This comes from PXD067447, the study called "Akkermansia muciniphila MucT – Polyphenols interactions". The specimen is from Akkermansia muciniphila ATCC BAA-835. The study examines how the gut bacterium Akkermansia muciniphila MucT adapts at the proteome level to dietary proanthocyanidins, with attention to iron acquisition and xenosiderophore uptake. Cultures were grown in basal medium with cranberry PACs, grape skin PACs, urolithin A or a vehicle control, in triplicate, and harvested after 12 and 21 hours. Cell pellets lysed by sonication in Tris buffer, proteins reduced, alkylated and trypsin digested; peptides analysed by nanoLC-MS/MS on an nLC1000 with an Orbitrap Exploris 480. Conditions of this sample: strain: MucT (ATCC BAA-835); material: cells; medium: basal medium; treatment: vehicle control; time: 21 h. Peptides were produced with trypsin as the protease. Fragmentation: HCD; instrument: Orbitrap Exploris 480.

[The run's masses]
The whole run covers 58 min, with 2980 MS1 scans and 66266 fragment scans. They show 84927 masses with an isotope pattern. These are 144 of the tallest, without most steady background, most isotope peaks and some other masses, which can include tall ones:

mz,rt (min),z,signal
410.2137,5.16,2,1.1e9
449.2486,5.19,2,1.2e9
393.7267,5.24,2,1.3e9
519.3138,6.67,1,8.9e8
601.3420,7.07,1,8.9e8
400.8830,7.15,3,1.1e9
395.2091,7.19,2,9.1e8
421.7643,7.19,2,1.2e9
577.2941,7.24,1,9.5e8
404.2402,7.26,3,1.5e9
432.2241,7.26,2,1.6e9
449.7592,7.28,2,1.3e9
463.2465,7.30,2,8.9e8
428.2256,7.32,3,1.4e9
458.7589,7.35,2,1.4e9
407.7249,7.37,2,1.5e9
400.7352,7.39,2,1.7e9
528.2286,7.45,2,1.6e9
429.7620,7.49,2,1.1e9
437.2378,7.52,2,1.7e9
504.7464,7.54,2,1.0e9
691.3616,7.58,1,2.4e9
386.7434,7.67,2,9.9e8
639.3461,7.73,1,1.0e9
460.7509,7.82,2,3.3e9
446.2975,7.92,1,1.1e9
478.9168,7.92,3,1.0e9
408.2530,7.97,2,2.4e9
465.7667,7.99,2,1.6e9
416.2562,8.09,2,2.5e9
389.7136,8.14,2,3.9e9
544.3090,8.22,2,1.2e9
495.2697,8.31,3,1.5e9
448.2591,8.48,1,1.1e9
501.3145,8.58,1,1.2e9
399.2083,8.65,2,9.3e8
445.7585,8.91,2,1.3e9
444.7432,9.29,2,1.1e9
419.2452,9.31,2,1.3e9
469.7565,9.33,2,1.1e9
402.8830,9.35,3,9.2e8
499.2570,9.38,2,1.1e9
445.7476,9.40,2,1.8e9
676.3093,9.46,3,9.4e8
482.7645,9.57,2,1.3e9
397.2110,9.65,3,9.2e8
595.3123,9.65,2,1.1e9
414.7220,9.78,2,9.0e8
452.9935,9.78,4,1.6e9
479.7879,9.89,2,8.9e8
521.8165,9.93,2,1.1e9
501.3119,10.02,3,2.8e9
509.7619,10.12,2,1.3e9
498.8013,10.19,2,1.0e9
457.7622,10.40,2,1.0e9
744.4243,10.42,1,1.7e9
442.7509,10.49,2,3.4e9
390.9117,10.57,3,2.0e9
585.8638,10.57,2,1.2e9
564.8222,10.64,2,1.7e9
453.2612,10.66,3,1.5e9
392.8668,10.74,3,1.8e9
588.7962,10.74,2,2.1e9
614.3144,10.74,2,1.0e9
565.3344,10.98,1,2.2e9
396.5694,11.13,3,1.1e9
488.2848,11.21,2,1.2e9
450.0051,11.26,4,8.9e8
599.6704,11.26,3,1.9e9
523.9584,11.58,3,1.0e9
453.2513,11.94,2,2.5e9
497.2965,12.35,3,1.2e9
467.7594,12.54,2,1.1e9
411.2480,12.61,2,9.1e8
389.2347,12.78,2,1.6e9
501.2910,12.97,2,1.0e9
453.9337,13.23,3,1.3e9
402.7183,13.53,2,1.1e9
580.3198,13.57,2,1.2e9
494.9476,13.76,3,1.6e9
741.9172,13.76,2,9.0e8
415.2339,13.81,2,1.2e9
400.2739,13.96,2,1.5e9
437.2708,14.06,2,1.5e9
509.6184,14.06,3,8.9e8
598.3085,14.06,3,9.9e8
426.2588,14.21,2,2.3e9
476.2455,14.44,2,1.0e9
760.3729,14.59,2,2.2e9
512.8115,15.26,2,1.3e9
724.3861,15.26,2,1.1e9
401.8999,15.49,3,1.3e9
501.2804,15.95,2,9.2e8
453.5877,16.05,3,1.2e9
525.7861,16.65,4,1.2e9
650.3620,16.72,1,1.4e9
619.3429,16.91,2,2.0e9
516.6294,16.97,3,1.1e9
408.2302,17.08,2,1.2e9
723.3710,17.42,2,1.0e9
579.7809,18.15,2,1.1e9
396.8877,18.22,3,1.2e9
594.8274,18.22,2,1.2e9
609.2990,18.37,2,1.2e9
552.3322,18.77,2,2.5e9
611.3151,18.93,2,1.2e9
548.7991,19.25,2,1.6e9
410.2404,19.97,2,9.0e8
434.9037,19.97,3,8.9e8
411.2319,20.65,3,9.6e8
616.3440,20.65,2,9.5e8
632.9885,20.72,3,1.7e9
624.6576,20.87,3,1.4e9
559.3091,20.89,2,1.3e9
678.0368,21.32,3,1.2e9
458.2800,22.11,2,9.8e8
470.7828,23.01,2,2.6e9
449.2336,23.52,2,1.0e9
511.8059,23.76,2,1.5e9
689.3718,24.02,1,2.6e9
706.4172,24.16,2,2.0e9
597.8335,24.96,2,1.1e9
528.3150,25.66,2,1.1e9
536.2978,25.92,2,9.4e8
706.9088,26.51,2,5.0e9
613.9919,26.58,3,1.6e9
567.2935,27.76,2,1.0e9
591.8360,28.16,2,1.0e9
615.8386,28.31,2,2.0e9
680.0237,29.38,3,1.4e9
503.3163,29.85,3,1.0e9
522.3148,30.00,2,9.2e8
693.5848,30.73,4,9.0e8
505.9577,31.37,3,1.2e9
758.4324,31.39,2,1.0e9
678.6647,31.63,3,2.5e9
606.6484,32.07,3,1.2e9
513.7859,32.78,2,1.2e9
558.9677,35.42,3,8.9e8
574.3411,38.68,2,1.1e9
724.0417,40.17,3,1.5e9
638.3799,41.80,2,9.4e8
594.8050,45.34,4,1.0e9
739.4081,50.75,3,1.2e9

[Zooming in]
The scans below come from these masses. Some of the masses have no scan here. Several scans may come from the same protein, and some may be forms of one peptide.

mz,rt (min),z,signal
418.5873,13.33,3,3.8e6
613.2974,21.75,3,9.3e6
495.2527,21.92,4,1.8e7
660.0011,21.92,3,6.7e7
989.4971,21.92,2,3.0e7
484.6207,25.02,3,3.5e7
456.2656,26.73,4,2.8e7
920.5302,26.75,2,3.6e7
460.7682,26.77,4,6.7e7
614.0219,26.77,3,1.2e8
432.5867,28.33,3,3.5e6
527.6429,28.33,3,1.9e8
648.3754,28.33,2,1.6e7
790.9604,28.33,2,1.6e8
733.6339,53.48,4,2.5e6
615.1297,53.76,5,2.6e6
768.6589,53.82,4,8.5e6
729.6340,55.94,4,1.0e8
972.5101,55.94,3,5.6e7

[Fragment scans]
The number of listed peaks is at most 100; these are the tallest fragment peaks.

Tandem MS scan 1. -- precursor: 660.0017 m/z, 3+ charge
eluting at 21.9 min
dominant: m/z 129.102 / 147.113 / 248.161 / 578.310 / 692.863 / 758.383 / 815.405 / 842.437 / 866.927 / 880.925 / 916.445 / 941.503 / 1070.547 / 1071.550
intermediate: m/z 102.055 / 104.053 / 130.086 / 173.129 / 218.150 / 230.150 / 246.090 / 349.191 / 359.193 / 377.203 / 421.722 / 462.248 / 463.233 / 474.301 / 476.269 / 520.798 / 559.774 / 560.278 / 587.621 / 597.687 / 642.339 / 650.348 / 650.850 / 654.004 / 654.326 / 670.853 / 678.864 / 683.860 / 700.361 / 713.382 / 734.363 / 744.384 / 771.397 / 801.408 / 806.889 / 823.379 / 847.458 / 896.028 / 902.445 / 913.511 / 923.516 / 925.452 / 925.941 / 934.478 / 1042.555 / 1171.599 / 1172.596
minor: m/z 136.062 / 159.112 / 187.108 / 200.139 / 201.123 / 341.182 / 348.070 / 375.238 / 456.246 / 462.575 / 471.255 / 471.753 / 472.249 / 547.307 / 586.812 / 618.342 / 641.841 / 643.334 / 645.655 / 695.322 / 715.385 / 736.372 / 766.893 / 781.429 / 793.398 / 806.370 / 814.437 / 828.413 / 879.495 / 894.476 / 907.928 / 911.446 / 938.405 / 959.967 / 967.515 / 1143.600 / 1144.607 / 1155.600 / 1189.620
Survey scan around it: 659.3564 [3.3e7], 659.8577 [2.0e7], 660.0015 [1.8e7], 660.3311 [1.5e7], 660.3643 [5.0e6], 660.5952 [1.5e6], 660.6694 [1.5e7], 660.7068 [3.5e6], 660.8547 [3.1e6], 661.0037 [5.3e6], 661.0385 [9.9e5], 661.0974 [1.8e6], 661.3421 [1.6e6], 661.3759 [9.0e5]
Ions assigned: y1 at 147.113, y2 at 218.150, y3 at 349.191, y4 at 463.233, y6 at 695.322, y7 at 823.379, y8 at 938.405, y16(2+) at 911.446, b9(2+) at 520.798, b10(2+) at 578.310, b11(2+) at 642.339, b12(2+) at 692.863, b13(2+) at 758.383, b14(2+) at 815.405, b15(2+) at 880.925, b16(2+) at 916.445, y1-H2O at 129.102, y1-NH3 at 130.086, y2-H2O at 200.139, y2-NH3 at 201.123, y16-H2O(2+) at 902.445, b7-NH3 at 781.429, b12-H2O(2+) at 683.860, b14-NH3(2+) at 806.889, b16-NH3(2+) at 907.928, parent-NH3(3+) at 654.326, MN internal at 246.090, E immonium at 102.055, M immonium at 104.053
Rank 1: RLGVRESLEDQTMNMAK
Confidence: 99%
Likely co-fragmented peptide: SIRDVEAAVETK/2 at m/z 659.35, with y2 at 248.161, y3 at 377.203, b4 at 472.249, y4 at 476.269, y5 at 547.307, y6 at 618.342, b6 at 700.361, b7 at 771.397, b8 at 842.437, b9 at 941.503, b10 at 1070.547, b11 at 1171.599

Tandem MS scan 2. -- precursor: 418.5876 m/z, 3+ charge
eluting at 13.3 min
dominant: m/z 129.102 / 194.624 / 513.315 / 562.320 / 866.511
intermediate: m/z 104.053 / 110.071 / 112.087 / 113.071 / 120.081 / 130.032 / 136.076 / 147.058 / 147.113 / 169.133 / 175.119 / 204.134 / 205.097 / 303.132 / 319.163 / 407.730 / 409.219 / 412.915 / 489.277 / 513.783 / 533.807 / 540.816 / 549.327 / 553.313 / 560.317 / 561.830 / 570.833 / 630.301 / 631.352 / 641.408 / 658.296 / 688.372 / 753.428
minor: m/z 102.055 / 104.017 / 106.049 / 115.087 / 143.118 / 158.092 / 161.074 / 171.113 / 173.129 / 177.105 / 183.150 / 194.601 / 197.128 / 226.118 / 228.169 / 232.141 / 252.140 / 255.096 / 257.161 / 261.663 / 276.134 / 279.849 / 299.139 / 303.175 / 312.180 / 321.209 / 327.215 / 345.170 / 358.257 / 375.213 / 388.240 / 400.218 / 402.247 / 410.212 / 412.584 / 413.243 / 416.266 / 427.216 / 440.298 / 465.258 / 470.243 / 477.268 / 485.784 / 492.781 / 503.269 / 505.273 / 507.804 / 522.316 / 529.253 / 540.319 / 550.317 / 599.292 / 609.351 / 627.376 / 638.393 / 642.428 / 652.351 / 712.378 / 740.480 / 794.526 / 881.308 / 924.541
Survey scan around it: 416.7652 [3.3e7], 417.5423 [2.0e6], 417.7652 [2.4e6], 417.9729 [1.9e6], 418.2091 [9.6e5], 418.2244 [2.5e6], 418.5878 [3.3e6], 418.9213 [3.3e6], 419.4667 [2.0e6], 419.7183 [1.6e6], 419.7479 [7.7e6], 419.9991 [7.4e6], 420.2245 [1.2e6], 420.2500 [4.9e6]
Ions assigned: y1 at 175.119, y3 at 388.240, y3(2+) at 194.624, y4 at 503.269, y4(2+) at 252.140, y7(2+) at 407.730, y8(2+) at 485.784, y10(2+) at 570.833, b2 at 171.113, b4 at 440.298, b6 at 638.393, b8 at 866.511, b10(2+) at 540.319, y1-NH3 at 158.092, y8-NH3(2+) at 477.268, y9-NH3(2+) at 533.807, y10-H2O(2+) at 561.830, y10-NH3(2+) at 562.320, a2 at 143.118, parent-H2O(3+) at 412.584, parent-NH3(3+) at 412.915, parent(2+) at 627.376, GIR internal at 327.215, PTID internal at 427.216, R-NH3 immonium at 112.087
Rank 1: IGIRPTIDGRR
Confidence: 99%

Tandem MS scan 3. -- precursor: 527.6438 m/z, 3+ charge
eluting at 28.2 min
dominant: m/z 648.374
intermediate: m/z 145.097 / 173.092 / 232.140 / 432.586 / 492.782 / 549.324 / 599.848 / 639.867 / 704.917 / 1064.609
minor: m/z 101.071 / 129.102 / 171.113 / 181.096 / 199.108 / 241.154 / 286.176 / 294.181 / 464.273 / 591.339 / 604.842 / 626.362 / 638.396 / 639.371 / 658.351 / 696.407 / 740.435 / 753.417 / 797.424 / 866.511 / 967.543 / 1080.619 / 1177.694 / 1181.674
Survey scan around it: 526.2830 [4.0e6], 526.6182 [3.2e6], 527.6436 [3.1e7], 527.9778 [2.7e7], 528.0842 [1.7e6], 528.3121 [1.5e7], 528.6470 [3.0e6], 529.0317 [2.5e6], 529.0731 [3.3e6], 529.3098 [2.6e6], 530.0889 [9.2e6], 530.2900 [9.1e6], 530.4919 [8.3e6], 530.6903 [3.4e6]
Ions assigned: y2 at 232.140, y6 at 658.351, y8(2+) at 464.273, y9(2+) at 492.782, y10(2+) at 549.324, y11(2+) at 599.848, y12(2+) at 648.374, y12(3+) at 432.586, y13(2+) at 704.917, y14(2+) at 740.435, b2 at 173.092, b3 at 286.176, y7-NH3 at 797.424, y10-NH3 at 1080.619, y11-NH3(2+) at 591.339, y12-H2O(2+) at 639.371, y12-NH3(2+) at 639.867, y13-NH3(2+) at 696.407, a2 at 145.097, IG internal at 171.113, PT-H2O internal at 181.096, PT internal at 199.108, PTIGIR internal at 638.396
Rank 1: TALPTIGIRPTIDGR
Confidence: 99%

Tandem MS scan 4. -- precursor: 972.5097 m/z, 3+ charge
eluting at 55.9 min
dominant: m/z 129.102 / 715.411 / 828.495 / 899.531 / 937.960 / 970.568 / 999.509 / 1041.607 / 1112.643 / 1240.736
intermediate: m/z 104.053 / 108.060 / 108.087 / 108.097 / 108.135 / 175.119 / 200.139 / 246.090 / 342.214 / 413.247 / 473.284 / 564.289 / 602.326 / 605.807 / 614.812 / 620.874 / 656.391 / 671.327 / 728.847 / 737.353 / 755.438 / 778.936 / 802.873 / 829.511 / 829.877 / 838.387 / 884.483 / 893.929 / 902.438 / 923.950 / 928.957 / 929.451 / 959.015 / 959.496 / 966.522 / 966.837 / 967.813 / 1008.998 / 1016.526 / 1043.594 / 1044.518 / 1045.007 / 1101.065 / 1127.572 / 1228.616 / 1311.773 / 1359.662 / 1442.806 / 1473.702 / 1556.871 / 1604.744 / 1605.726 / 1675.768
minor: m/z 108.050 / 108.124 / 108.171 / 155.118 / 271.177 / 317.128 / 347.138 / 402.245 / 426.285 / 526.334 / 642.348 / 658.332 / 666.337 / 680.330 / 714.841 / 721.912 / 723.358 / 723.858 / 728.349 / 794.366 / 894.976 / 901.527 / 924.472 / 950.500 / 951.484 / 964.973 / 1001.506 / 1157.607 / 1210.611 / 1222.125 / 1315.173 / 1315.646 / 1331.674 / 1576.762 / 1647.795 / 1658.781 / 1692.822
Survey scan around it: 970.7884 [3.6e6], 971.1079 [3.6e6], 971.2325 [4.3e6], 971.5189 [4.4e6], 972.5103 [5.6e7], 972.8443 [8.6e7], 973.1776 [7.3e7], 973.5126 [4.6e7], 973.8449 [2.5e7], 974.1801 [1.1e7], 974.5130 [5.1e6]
Ions assigned: y1 at 175.119, y3 at 402.245, y4 at 473.284, y5 at 602.326, y6 at 715.411, y7 at 828.495, y8 at 899.531, y9 at 970.568, y10 at 1041.607, y11 at 1112.643, y12 at 1240.736, y12(2+) at 620.874, y13 at 1311.773, y13(2+) at 656.391, y14 at 1442.806, y14(2+) at 721.912, y15 at 1556.871, y15(2+) at 778.936, y17(2+) at 894.976, y18(2+) at 959.015, y19(2+) at 1016.526, b4 at 426.285, b7 at 755.438, b8 at 884.483, b9 at 999.509, b10 at 1127.572, b10(2+) at 564.289, b11 at 1228.616, b11(2+) at 614.812, b12 at 1359.662, b12(2+) at 680.330, b13 at 1473.702, b13(2+) at 737.353, b14 at 1604.744, b14(2+) at 802.873, b15 at 1675.768, b15(2+) at 838.387, b16(2+) at 902.438, b17(2+) at 937.960, b19(2+) at 1008.998, b20(2+) at 1044.518, b21(2+) at 1101.065, b22(2+) at 1157.607, b23(2+) at 1222.125, y2-NH3 at 271.177, y18-NH3(2+) at 950.500, y24-NH3(2+) at 1315.173, b11-H2O at 1210.611, b11-H2O(2+) at 605.807, b12-H2O(2+) at 671.327, b13-H2O(2+) at 728.349, b13-NH3(2+) at 728.847, b14-NH3(2+) at 794.366, b15-NH3(2+) at 829.877, b16-NH3(2+) at 893.929, b17-H2O(2+) at 928.957, b17-NH3(2+) at 929.451, b18-NH3(2+) at 964.973, a15 at 1647.795, parent-NH3(3+) at 966.837, AK internal at 200.139, MN internal at 246.090, NMA internal at 317.128, AKAA internal at 342.214, TMN internal at 347.138, M immonium at 104.053
Rank 1: LGVRESLEDQTMNMAKAAAALIEANIR
Confidence: 99%

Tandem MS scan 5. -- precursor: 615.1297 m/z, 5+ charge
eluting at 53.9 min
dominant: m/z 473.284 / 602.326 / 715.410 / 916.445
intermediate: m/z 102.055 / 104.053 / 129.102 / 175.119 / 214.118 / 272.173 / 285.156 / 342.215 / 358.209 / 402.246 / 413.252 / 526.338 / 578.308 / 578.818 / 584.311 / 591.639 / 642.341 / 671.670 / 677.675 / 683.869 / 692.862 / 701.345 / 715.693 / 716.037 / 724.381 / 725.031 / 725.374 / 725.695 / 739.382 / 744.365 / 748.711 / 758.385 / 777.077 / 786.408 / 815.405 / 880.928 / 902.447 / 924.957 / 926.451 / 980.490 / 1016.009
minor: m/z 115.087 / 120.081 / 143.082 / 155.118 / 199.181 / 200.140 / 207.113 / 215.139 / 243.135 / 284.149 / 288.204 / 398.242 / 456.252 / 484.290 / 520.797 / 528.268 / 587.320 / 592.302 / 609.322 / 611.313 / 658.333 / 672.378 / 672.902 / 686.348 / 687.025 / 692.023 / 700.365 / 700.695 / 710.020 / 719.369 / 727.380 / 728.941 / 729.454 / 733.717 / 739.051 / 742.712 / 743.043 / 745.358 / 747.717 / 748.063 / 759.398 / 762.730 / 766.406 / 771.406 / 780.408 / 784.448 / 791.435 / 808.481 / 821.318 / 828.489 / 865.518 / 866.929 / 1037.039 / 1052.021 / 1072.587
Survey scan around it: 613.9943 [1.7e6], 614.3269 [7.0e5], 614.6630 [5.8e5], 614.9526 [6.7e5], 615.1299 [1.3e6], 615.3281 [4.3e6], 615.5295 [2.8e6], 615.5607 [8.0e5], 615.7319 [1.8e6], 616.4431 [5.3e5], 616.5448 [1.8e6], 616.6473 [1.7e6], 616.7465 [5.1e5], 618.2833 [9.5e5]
Against scan 4, this peptide measures about 156.10 Da heavier. The peaks in common include scan 4's y1, y3, y4, y5, y6 and y7. Moved by the same mass, divided by the ion's charge: scan 4's b10(2+) to 642.341 (b11(2+) here), b11(2+) to 692.862 (b12(2+) here), b12(2+) to 758.385 (b13(2+) here), b13(2+) to 815.405 (b14(2+) here), b14(2+) to 880.928 (b15(2+) here).
Ions assigned: y1 at 175.119, y2 at 288.204, y3 at 402.246, y4 at 473.284, y5 at 602.326, y6 at 715.410, y6(2+) at 358.209, y7 at 828.489, b9(2+) at 520.797, b10(2+) at 578.308, b11(2+) at 642.341, b12(2+) at 692.862, b13(2+) at 758.385, b14(2+) at 815.405, b15(2+) at 880.928, b16(2+) at 916.445, b17(2+) at 980.490, b18(2+) at 1016.009, b18(3+) at 677.675, b20(3+) at 725.031, b21(3+) at 748.711, b22(3+) at 786.408, y4-NH3 at 456.252, y5-H2O at 584.311, AA-CO internal at 115.087, AA internal at 143.082, AK internal at 200.140, AAA internal at 214.118, LE-CO internal at 215.139, LE internal at 243.135, AAAA internal at 285.156, AKAA internal at 342.215, E immonium at 102.055, M immonium at 104.053
Rank 1: RLGVRESLEDQTMNMAKAAAALIEANIR
Confidence: 99%

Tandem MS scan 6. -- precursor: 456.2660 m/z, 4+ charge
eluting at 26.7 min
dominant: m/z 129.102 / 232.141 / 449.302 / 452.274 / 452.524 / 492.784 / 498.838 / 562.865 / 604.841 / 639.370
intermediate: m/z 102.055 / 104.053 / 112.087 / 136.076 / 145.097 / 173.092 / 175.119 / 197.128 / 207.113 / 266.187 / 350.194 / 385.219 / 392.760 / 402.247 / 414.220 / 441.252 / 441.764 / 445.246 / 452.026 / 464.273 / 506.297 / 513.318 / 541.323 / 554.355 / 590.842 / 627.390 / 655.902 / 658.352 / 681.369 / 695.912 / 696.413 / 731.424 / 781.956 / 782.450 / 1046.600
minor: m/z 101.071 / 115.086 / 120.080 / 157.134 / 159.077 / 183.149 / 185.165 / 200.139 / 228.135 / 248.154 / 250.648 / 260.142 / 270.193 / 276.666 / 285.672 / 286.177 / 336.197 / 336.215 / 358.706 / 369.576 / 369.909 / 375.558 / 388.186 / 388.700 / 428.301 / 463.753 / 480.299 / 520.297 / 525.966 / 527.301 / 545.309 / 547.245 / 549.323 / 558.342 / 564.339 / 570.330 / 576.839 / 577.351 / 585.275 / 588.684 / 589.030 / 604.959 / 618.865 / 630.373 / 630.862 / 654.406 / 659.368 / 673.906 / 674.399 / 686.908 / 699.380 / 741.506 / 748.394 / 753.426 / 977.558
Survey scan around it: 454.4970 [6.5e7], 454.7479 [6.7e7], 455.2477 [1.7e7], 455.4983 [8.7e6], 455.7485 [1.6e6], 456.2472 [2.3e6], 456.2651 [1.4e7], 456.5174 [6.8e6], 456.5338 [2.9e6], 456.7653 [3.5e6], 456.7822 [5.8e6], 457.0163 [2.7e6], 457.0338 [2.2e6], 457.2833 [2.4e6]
Against scan 3, the neutral mass is about 241.13 Da heavier. Shared peaks include scan 3's y2, y6, y8(2+), y9(2+) and y10(2+).
Ions assigned: y1 at 175.119, y2 at 232.141, y6 at 658.352, y8(2+) at 464.273, y9(2+) at 492.784, y10(2+) at 549.323, y11(2+) at 590.842, y12(2+) at 639.370, y13(2+) at 695.912, y14(2+) at 731.424, y15(2+) at 781.956, y16(3+) at 564.339, b2 at 260.142, b5 at 545.309, y12-H2O(2+) at 630.373, y12-NH3(2+) at 630.862, y13-H2O(2+) at 686.908, b4-H2O at 414.220, b5-H2O at 527.301, TAL internal at 286.177, M immonium at 104.053, R-NH3 immonium at 112.087, y13(2+) iso1 at 696.413
Rank 1: MKTALPT(-h2o)IGIRPTIDGR
Confidence: 90%

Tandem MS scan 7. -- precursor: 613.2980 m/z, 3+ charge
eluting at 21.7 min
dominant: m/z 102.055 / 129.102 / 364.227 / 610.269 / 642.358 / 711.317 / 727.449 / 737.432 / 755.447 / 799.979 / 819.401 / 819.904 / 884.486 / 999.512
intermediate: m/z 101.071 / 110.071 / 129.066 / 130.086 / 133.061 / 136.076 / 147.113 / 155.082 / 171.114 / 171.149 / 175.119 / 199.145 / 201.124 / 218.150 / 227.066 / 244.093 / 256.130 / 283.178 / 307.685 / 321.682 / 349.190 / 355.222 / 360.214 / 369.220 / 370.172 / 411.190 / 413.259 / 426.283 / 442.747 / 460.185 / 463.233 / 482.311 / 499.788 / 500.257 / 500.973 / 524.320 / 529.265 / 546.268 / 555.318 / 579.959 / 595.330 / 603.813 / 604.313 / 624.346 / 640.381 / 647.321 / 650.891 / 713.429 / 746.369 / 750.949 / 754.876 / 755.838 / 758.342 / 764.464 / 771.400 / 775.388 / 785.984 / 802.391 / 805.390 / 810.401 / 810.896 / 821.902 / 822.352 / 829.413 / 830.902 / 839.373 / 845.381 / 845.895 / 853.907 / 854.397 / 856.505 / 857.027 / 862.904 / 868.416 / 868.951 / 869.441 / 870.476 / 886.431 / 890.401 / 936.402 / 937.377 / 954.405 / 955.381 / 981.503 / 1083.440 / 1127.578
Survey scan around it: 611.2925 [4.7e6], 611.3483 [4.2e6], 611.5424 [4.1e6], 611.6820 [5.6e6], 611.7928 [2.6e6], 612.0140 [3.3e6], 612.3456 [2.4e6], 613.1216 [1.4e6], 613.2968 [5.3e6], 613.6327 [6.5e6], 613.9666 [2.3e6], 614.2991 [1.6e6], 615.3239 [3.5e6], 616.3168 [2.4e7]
Against scan 1, the neutral mass is about 140.11 Da lighter. Shared peaks include that scan's y1, y2, y3 and y4.
Ions assigned: y1 at 147.113, y2 at 218.150, y3 at 349.190, y4 at 463.233, y5 at 610.269, y6 at 711.317, y7 at 839.373, y8 at 954.405, y9 at 1083.440, y15(2+) at 862.904, b2 at 171.114, b4 at 426.283, b6 at 642.358, b6(2+) at 321.682, b7 at 755.447, b8 at 884.486, b8(2+) at 442.747, b9 at 999.512, b9(2+) at 500.257, b10 at 1127.578, y1-H2O at 129.102, y1-NH3 at 130.086, y2-NH3 at 201.124, y5-CH4SO at 546.268, y6-CH4SO at 647.321, y7-NH3 at 822.352, y7-H2O(2+) at 411.190, y8-CH4SO at 890.401, y8-H2O at 936.402, y8-NH3 at 937.377, y15-CH4SO(2+) at 830.902, y15-H2O(2+) at 853.907, y15-NH3(2+) at 854.397, b6-H2O at 624.346, b7-H2O at 737.432, b7-H2O(2+) at 369.220, b9-H2O at 981.503, a7 at 727.449, DQ internal at 244.093, Q immonium at 101.071, E immonium at 102.055
Rank 1: LGVRESLEDQTM(ox)NMAK
Confidence: 98%

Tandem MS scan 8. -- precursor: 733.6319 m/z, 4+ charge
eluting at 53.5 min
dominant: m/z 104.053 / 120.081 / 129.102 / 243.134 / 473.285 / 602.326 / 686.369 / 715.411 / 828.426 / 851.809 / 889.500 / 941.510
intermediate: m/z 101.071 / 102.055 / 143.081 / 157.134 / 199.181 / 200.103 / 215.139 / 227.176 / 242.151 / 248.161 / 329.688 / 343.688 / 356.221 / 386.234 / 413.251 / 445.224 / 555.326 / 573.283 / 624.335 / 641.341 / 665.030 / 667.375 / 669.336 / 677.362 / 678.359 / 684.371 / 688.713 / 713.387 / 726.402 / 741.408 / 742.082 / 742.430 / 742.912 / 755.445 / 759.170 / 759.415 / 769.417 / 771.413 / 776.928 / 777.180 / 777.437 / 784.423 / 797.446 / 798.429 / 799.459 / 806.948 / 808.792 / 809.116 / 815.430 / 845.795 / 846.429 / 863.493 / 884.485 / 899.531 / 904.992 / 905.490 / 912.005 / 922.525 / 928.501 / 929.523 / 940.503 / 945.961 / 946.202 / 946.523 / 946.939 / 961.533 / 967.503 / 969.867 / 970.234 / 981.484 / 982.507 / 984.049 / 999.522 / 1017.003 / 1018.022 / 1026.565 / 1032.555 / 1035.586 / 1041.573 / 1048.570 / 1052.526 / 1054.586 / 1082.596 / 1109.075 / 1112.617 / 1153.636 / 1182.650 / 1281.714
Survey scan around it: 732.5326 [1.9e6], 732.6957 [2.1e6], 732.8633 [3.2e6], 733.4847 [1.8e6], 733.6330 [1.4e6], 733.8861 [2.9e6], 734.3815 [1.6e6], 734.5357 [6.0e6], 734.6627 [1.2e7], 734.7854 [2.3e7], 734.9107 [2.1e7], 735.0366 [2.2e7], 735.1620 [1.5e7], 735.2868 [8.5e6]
Relative to scan 4, this peptide measures about 15.99 Da heavier. Recurring here: scan 4's b7, b8, b9, y4, y5, y6 and y8. Moved by the same mass, divided by the ion's charge: that scan's b17(2+) to 945.961, b19(2+) to 1017.003, b20(2+) to 1052.526, b21(2+) to 1109.075.
Ions assigned: y4 at 473.285, y5 at 602.326, y6 at 715.411, y8 at 899.531, b5 at 555.326, b7 at 755.445, b8 at 884.485, b9 at 999.522, b17(2+) at 945.961, b18(2+) at 981.484, b19(2+) at 1017.003, b20(2+) at 1052.526, b21(2+) at 1109.075, y14-NH3(2+) at 713.387, b6-H2O at 624.335, b9-NH3 at 982.507, LIE internal at 356.221, NMAK internal at 445.224, Q immonium at 101.071, E immonium at 102.055, M immonium at 104.053
Rank 1: LGVRESLEDQTM(ox)NMAKAAAALIEANIR
Confidence: 50%
Alternatives: LGVRESLEDQTMNM(ox)AKAAAALIEANIR, 40%
Same sequence; the site is what is uncertain.

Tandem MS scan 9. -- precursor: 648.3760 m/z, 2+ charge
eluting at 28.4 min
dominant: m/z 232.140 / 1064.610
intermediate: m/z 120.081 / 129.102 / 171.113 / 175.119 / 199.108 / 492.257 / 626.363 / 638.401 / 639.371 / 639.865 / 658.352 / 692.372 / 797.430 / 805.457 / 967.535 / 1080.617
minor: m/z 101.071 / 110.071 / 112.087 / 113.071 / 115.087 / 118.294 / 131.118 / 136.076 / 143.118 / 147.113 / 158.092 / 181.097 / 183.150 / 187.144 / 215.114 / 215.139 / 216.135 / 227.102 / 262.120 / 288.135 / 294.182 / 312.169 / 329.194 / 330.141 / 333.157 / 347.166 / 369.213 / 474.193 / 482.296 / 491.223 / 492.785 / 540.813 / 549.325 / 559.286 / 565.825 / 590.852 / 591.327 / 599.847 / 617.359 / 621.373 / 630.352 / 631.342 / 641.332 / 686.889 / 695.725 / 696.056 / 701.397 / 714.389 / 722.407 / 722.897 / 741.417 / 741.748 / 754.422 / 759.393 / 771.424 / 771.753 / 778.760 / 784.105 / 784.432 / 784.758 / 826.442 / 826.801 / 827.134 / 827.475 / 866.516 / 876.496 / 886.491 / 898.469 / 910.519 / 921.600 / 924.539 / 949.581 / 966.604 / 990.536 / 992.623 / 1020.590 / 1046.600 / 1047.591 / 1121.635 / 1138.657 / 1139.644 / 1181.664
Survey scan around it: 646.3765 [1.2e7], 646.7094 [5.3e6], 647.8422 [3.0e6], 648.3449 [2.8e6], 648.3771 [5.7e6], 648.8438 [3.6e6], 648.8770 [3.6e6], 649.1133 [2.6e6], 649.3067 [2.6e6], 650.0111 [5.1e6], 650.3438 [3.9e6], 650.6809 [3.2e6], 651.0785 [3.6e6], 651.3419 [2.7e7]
Relative to scan 3, this peptide measures about 285.17 Da lighter. The two peak together, so the shorter may have broken off the longer in the ion source. The peaks in common include scan 3's y2, y6, y9(2+), y10(2+) and y11(2+).
Ions assigned: y1 at 175.119, y2 at 232.140, y3 at 347.166, y6 at 658.352, y9(2+) at 492.785, y10(2+) at 549.325, y11(2+) at 599.847, b2 at 199.108, b4 at 369.213, b5 at 482.296, b6 at 638.401, b9 at 949.581, b10 at 1064.610, b11 at 1121.635, y1-NH3 at 158.092, y2-NH3 at 215.114, y3-NH3 at 330.141, y6-NH3 at 641.332, y7-NH3 at 797.430, y8-NH3 at 910.519, y9-NH3 at 967.535, y10-NH3 at 1080.617, y10-NH3(2+) at 540.813, y11-NH3 at 1181.664, b2-H2O at 181.097, b3-H2O at 294.182, b6-NH3 at 621.373, b10-H2O at 1046.600, b10-NH3 at 1047.591, a2 at 171.113, parent-H2O(2+) at 639.371, parent-NH3(2+) at 639.865, TI-CO internal at 187.144, TI internal at 215.139, R-NH3 immonium at 112.087
Rank 1: PTIGIRPTIDGR
Confidence: 99%

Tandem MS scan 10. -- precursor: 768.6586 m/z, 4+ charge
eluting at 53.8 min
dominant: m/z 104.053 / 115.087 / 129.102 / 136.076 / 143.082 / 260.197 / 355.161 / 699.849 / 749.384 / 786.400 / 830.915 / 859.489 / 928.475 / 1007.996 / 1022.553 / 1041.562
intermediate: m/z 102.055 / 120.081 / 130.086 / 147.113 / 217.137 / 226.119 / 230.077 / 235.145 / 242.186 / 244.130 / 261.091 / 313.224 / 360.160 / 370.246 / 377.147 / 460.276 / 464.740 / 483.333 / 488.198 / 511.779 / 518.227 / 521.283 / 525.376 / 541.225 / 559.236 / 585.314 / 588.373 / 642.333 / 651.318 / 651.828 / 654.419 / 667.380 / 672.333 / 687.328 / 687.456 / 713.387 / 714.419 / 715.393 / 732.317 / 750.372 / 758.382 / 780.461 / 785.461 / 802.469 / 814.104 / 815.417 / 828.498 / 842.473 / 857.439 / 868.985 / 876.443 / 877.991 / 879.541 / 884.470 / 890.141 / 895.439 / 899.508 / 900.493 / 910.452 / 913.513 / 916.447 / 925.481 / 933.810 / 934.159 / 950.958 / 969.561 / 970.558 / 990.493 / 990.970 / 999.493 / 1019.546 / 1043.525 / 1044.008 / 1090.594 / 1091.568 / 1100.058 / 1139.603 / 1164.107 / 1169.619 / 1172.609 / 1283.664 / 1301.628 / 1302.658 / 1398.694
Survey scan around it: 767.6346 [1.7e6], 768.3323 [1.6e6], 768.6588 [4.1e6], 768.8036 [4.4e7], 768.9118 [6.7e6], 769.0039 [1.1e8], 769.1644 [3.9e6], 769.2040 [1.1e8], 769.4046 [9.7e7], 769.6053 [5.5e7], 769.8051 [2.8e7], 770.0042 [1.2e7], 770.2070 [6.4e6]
Same neutral mass as scan 5, in a different charge state and at about the same time. Recurring here: scan 5's b11(2+), b13(2+), b14(2+), b16(2+), b22(3+) and y7.
Ions assigned: y7 at 828.498, y9 at 970.558, b11 at 1283.664, b11(2+) at 642.333, b13(2+) at 758.382, b14(2+) at 815.417, b16(2+) at 916.447, b22(3+) at 786.400, y14-NH3(2+) at 713.387, y19-NH3(2+) at 1007.996, b7-H2O at 780.461, b13-H2O(2+) at 749.384, E immonium at 102.055, M immonium at 104.053
Rank 1: RLGVRESLEDQTMNMAKAAAALIEANIR
Confidence: 90%
Likely co-fragmented peptide: AATDEAKVAALMEVLKLAPQEYVDNFYGDVKAEIK/5 at m/z 768.80, with b2 at 143.082, y1 at 147.113, b3 at 244.130, y2 at 260.197, y4 at 460.276, b5 at 488.198, b6 at 559.236, y5 at 588.373, b7 at 687.328, y7 at 802.469, b9 at 857.439, y8 at 859.489, b10 at 928.475, y9 at 1022.553, y10 at 1169.619, y12 at 1398.694

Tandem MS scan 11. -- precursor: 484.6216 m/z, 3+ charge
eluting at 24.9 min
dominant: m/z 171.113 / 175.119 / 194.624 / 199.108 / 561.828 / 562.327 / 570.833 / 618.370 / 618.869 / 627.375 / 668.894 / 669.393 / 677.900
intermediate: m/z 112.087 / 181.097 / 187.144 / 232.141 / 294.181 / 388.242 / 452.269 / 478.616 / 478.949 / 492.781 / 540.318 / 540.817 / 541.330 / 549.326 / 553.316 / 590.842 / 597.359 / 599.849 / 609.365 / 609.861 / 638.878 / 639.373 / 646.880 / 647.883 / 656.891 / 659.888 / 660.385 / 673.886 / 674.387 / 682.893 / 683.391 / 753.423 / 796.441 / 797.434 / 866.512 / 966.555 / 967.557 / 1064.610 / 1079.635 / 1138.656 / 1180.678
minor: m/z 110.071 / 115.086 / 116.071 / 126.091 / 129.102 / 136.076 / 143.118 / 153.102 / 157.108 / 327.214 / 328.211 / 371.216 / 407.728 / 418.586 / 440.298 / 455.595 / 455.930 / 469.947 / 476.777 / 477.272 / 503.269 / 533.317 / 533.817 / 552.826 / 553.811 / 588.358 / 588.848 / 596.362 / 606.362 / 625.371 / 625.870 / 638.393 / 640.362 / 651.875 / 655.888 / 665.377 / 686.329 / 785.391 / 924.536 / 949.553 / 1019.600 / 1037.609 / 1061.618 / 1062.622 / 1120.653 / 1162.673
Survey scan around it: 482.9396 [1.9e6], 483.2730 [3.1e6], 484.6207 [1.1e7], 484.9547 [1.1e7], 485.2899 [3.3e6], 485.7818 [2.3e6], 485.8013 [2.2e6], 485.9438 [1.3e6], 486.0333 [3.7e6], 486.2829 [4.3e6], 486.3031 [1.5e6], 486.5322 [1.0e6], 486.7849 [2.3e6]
Compared with scan 9, the neutral mass is about 156.11 Da heavier. Shared peaks include scan 9's b2, b6, b10 and y1. Shifted by that mass, divided by the ion's charge: that scan's y2 to 388.242 (y3 here), y3 to 503.269 (y4 here), y9(2+) to 570.833 (y10(2+) here), y10(2+) to 627.375 (y11(2+) here), y11(2+) to 677.900 (y12(2+) here).
Ions assigned: y1 at 175.119, y3 at 388.242, y3(2+) at 194.624, y4 at 503.269, y7(2+) at 407.728, y10(2+) at 570.833, y11(2+) at 627.375, y11(3+) at 418.586, y12(2+) at 677.900, y12(3+) at 452.269, b2 at 199.108, b6 at 638.393, b10 at 1064.610, b12(2+) at 639.373, y1-H2O at 157.108, y3-NH3 at 371.216, y7-H2O at 796.441, y7-NH3 at 797.434, y8-H2O(2+) at 476.777, y8-NH3(2+) at 477.272, y9-H2O(2+) at 533.317, y10-H2O(2+) at 561.828, y11-H2O(2+) at 618.370, y12-H2O(2+) at 668.894, b2-H2O at 181.097, b3-H2O at 294.181, a2 at 171.113, parent-H2O(3+) at 478.616, parent-NH3(3+) at 478.949, GIR internal at 327.214, IGIR internal at 440.298, R-NH3 immonium at 112.087, y9-H2O(2+) iso1 at 533.817, y10-H2O(2+) iso1 at 562.327, y11-H2O(2+) iso1 at 618.869, y12-H2O(2+) iso1 at 669.393
Rank 1: PTIGIRPTIDGRR
Confidence: 99%

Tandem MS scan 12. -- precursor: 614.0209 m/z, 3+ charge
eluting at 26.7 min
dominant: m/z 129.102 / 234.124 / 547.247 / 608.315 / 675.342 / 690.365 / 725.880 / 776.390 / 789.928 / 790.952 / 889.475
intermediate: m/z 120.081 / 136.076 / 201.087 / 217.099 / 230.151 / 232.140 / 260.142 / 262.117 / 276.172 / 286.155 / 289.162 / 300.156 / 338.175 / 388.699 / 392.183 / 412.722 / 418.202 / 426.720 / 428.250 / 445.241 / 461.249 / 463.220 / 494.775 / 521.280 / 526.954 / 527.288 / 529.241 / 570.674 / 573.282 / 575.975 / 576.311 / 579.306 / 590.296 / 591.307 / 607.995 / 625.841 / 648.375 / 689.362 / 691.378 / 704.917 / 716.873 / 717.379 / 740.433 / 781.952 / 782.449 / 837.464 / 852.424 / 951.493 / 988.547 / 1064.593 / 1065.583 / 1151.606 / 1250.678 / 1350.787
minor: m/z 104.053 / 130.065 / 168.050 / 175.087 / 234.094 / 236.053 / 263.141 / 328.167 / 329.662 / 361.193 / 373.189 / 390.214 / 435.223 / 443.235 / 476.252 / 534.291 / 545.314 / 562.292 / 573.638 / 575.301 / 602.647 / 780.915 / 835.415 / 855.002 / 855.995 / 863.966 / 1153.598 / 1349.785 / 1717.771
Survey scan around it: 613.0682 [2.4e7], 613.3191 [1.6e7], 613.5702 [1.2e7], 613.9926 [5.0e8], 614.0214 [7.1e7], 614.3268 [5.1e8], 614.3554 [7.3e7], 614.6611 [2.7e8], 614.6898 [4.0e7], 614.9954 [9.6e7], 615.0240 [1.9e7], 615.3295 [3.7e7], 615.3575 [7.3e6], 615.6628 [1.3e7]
Compared with scan 6, the neutral mass is about 18.01 Da heavier. Recurring here: that scan's b2, b5 and y2. Moved by the same mass, divided by the ion's charge: scan 6's y12(2+) to 648.375, y13(2+) to 704.917, y14(2+) to 740.433, y15(2+) to 790.952.
Ions assigned: y2 at 232.140, y12(2+) at 648.375, y13(2+) at 704.917, y14(2+) at 740.433, y15(2+) at 790.952, y16(2+) at 855.002, b2 at 260.142, b3 at 361.193, b5 at 545.314, y15-H2O(2+) at 781.952, y15-NH3(2+) at 782.449, M immonium at 104.053
Rank 1: MKTALPTIGIRPTIDGR
Confidence: 90%
Likely co-fragmented peptide: NFKAEVYVLTKEEGGR/3 at m/z 613.99, with b2 at 262.117, y3 at 289.162, b3 at 390.214, y4 at 418.202, b4 at 461.249, y5 at 547.247, b5 at 590.296, y6 at 675.342, b6 at 689.362, y7 at 776.390, b7 at 852.424, y8 at 889.475, b8 at 951.493, y9 at 988.547, y10 at 1151.606, y11 at 1250.678

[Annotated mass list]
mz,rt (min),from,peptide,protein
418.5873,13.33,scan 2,IGIRPTIDGRR,fucI
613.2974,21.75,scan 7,LGVRESLEDQTM(ox)NMAK,fucI
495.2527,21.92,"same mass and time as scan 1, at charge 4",RLGVRESLEDQTMNMAK,fucI
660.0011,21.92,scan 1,RLGVRESLEDQTMNMAK,fucI
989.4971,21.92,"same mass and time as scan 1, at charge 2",RLGVRESLEDQTMNMAK,fucI
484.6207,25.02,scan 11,PTIGIRPTIDGRR,fucI
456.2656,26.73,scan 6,MKTALPT(-h2o)IGIRPTIDGR,fucI
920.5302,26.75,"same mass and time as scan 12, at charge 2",MKTALPTIGIRPTIDGR,fucI
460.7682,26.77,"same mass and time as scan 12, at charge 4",MKTALPTIGIRPTIDGR,fucI
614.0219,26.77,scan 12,MKTALPTIGIRPTIDGR,fucI
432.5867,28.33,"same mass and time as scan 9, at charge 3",PTIGIRPTIDGR,fucI
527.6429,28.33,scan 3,TALPTIGIRPTIDGR,fucI
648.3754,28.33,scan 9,PTIGIRPTIDGR,fucI
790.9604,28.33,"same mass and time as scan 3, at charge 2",TALPTIGIRPTIDGR,fucI
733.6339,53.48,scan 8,LGVRESLEDQTM(ox)NMAKAAAALIEANIR (site uncertain),fucI
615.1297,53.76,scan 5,RLGVRESLEDQTMNMAKAAAALIEANIR,fucI
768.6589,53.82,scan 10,RLGVRESLEDQTMNMAKAAAALIEANIR,fucI
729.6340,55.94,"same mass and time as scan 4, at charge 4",LGVRESLEDQTMNMAKAAAALIEANIR,fucI
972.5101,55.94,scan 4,LGVRESLEDQTMNMAKAAAALIEANIR,fucI

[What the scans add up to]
- Scans 1, 2, 3, 4, 5, 6, 7, 8, 9, 10, 11 and 12: 9 peptides of L-fucose isomerase (fucI, B2UN39). These scans cover residues 1-45 of its 592 residues.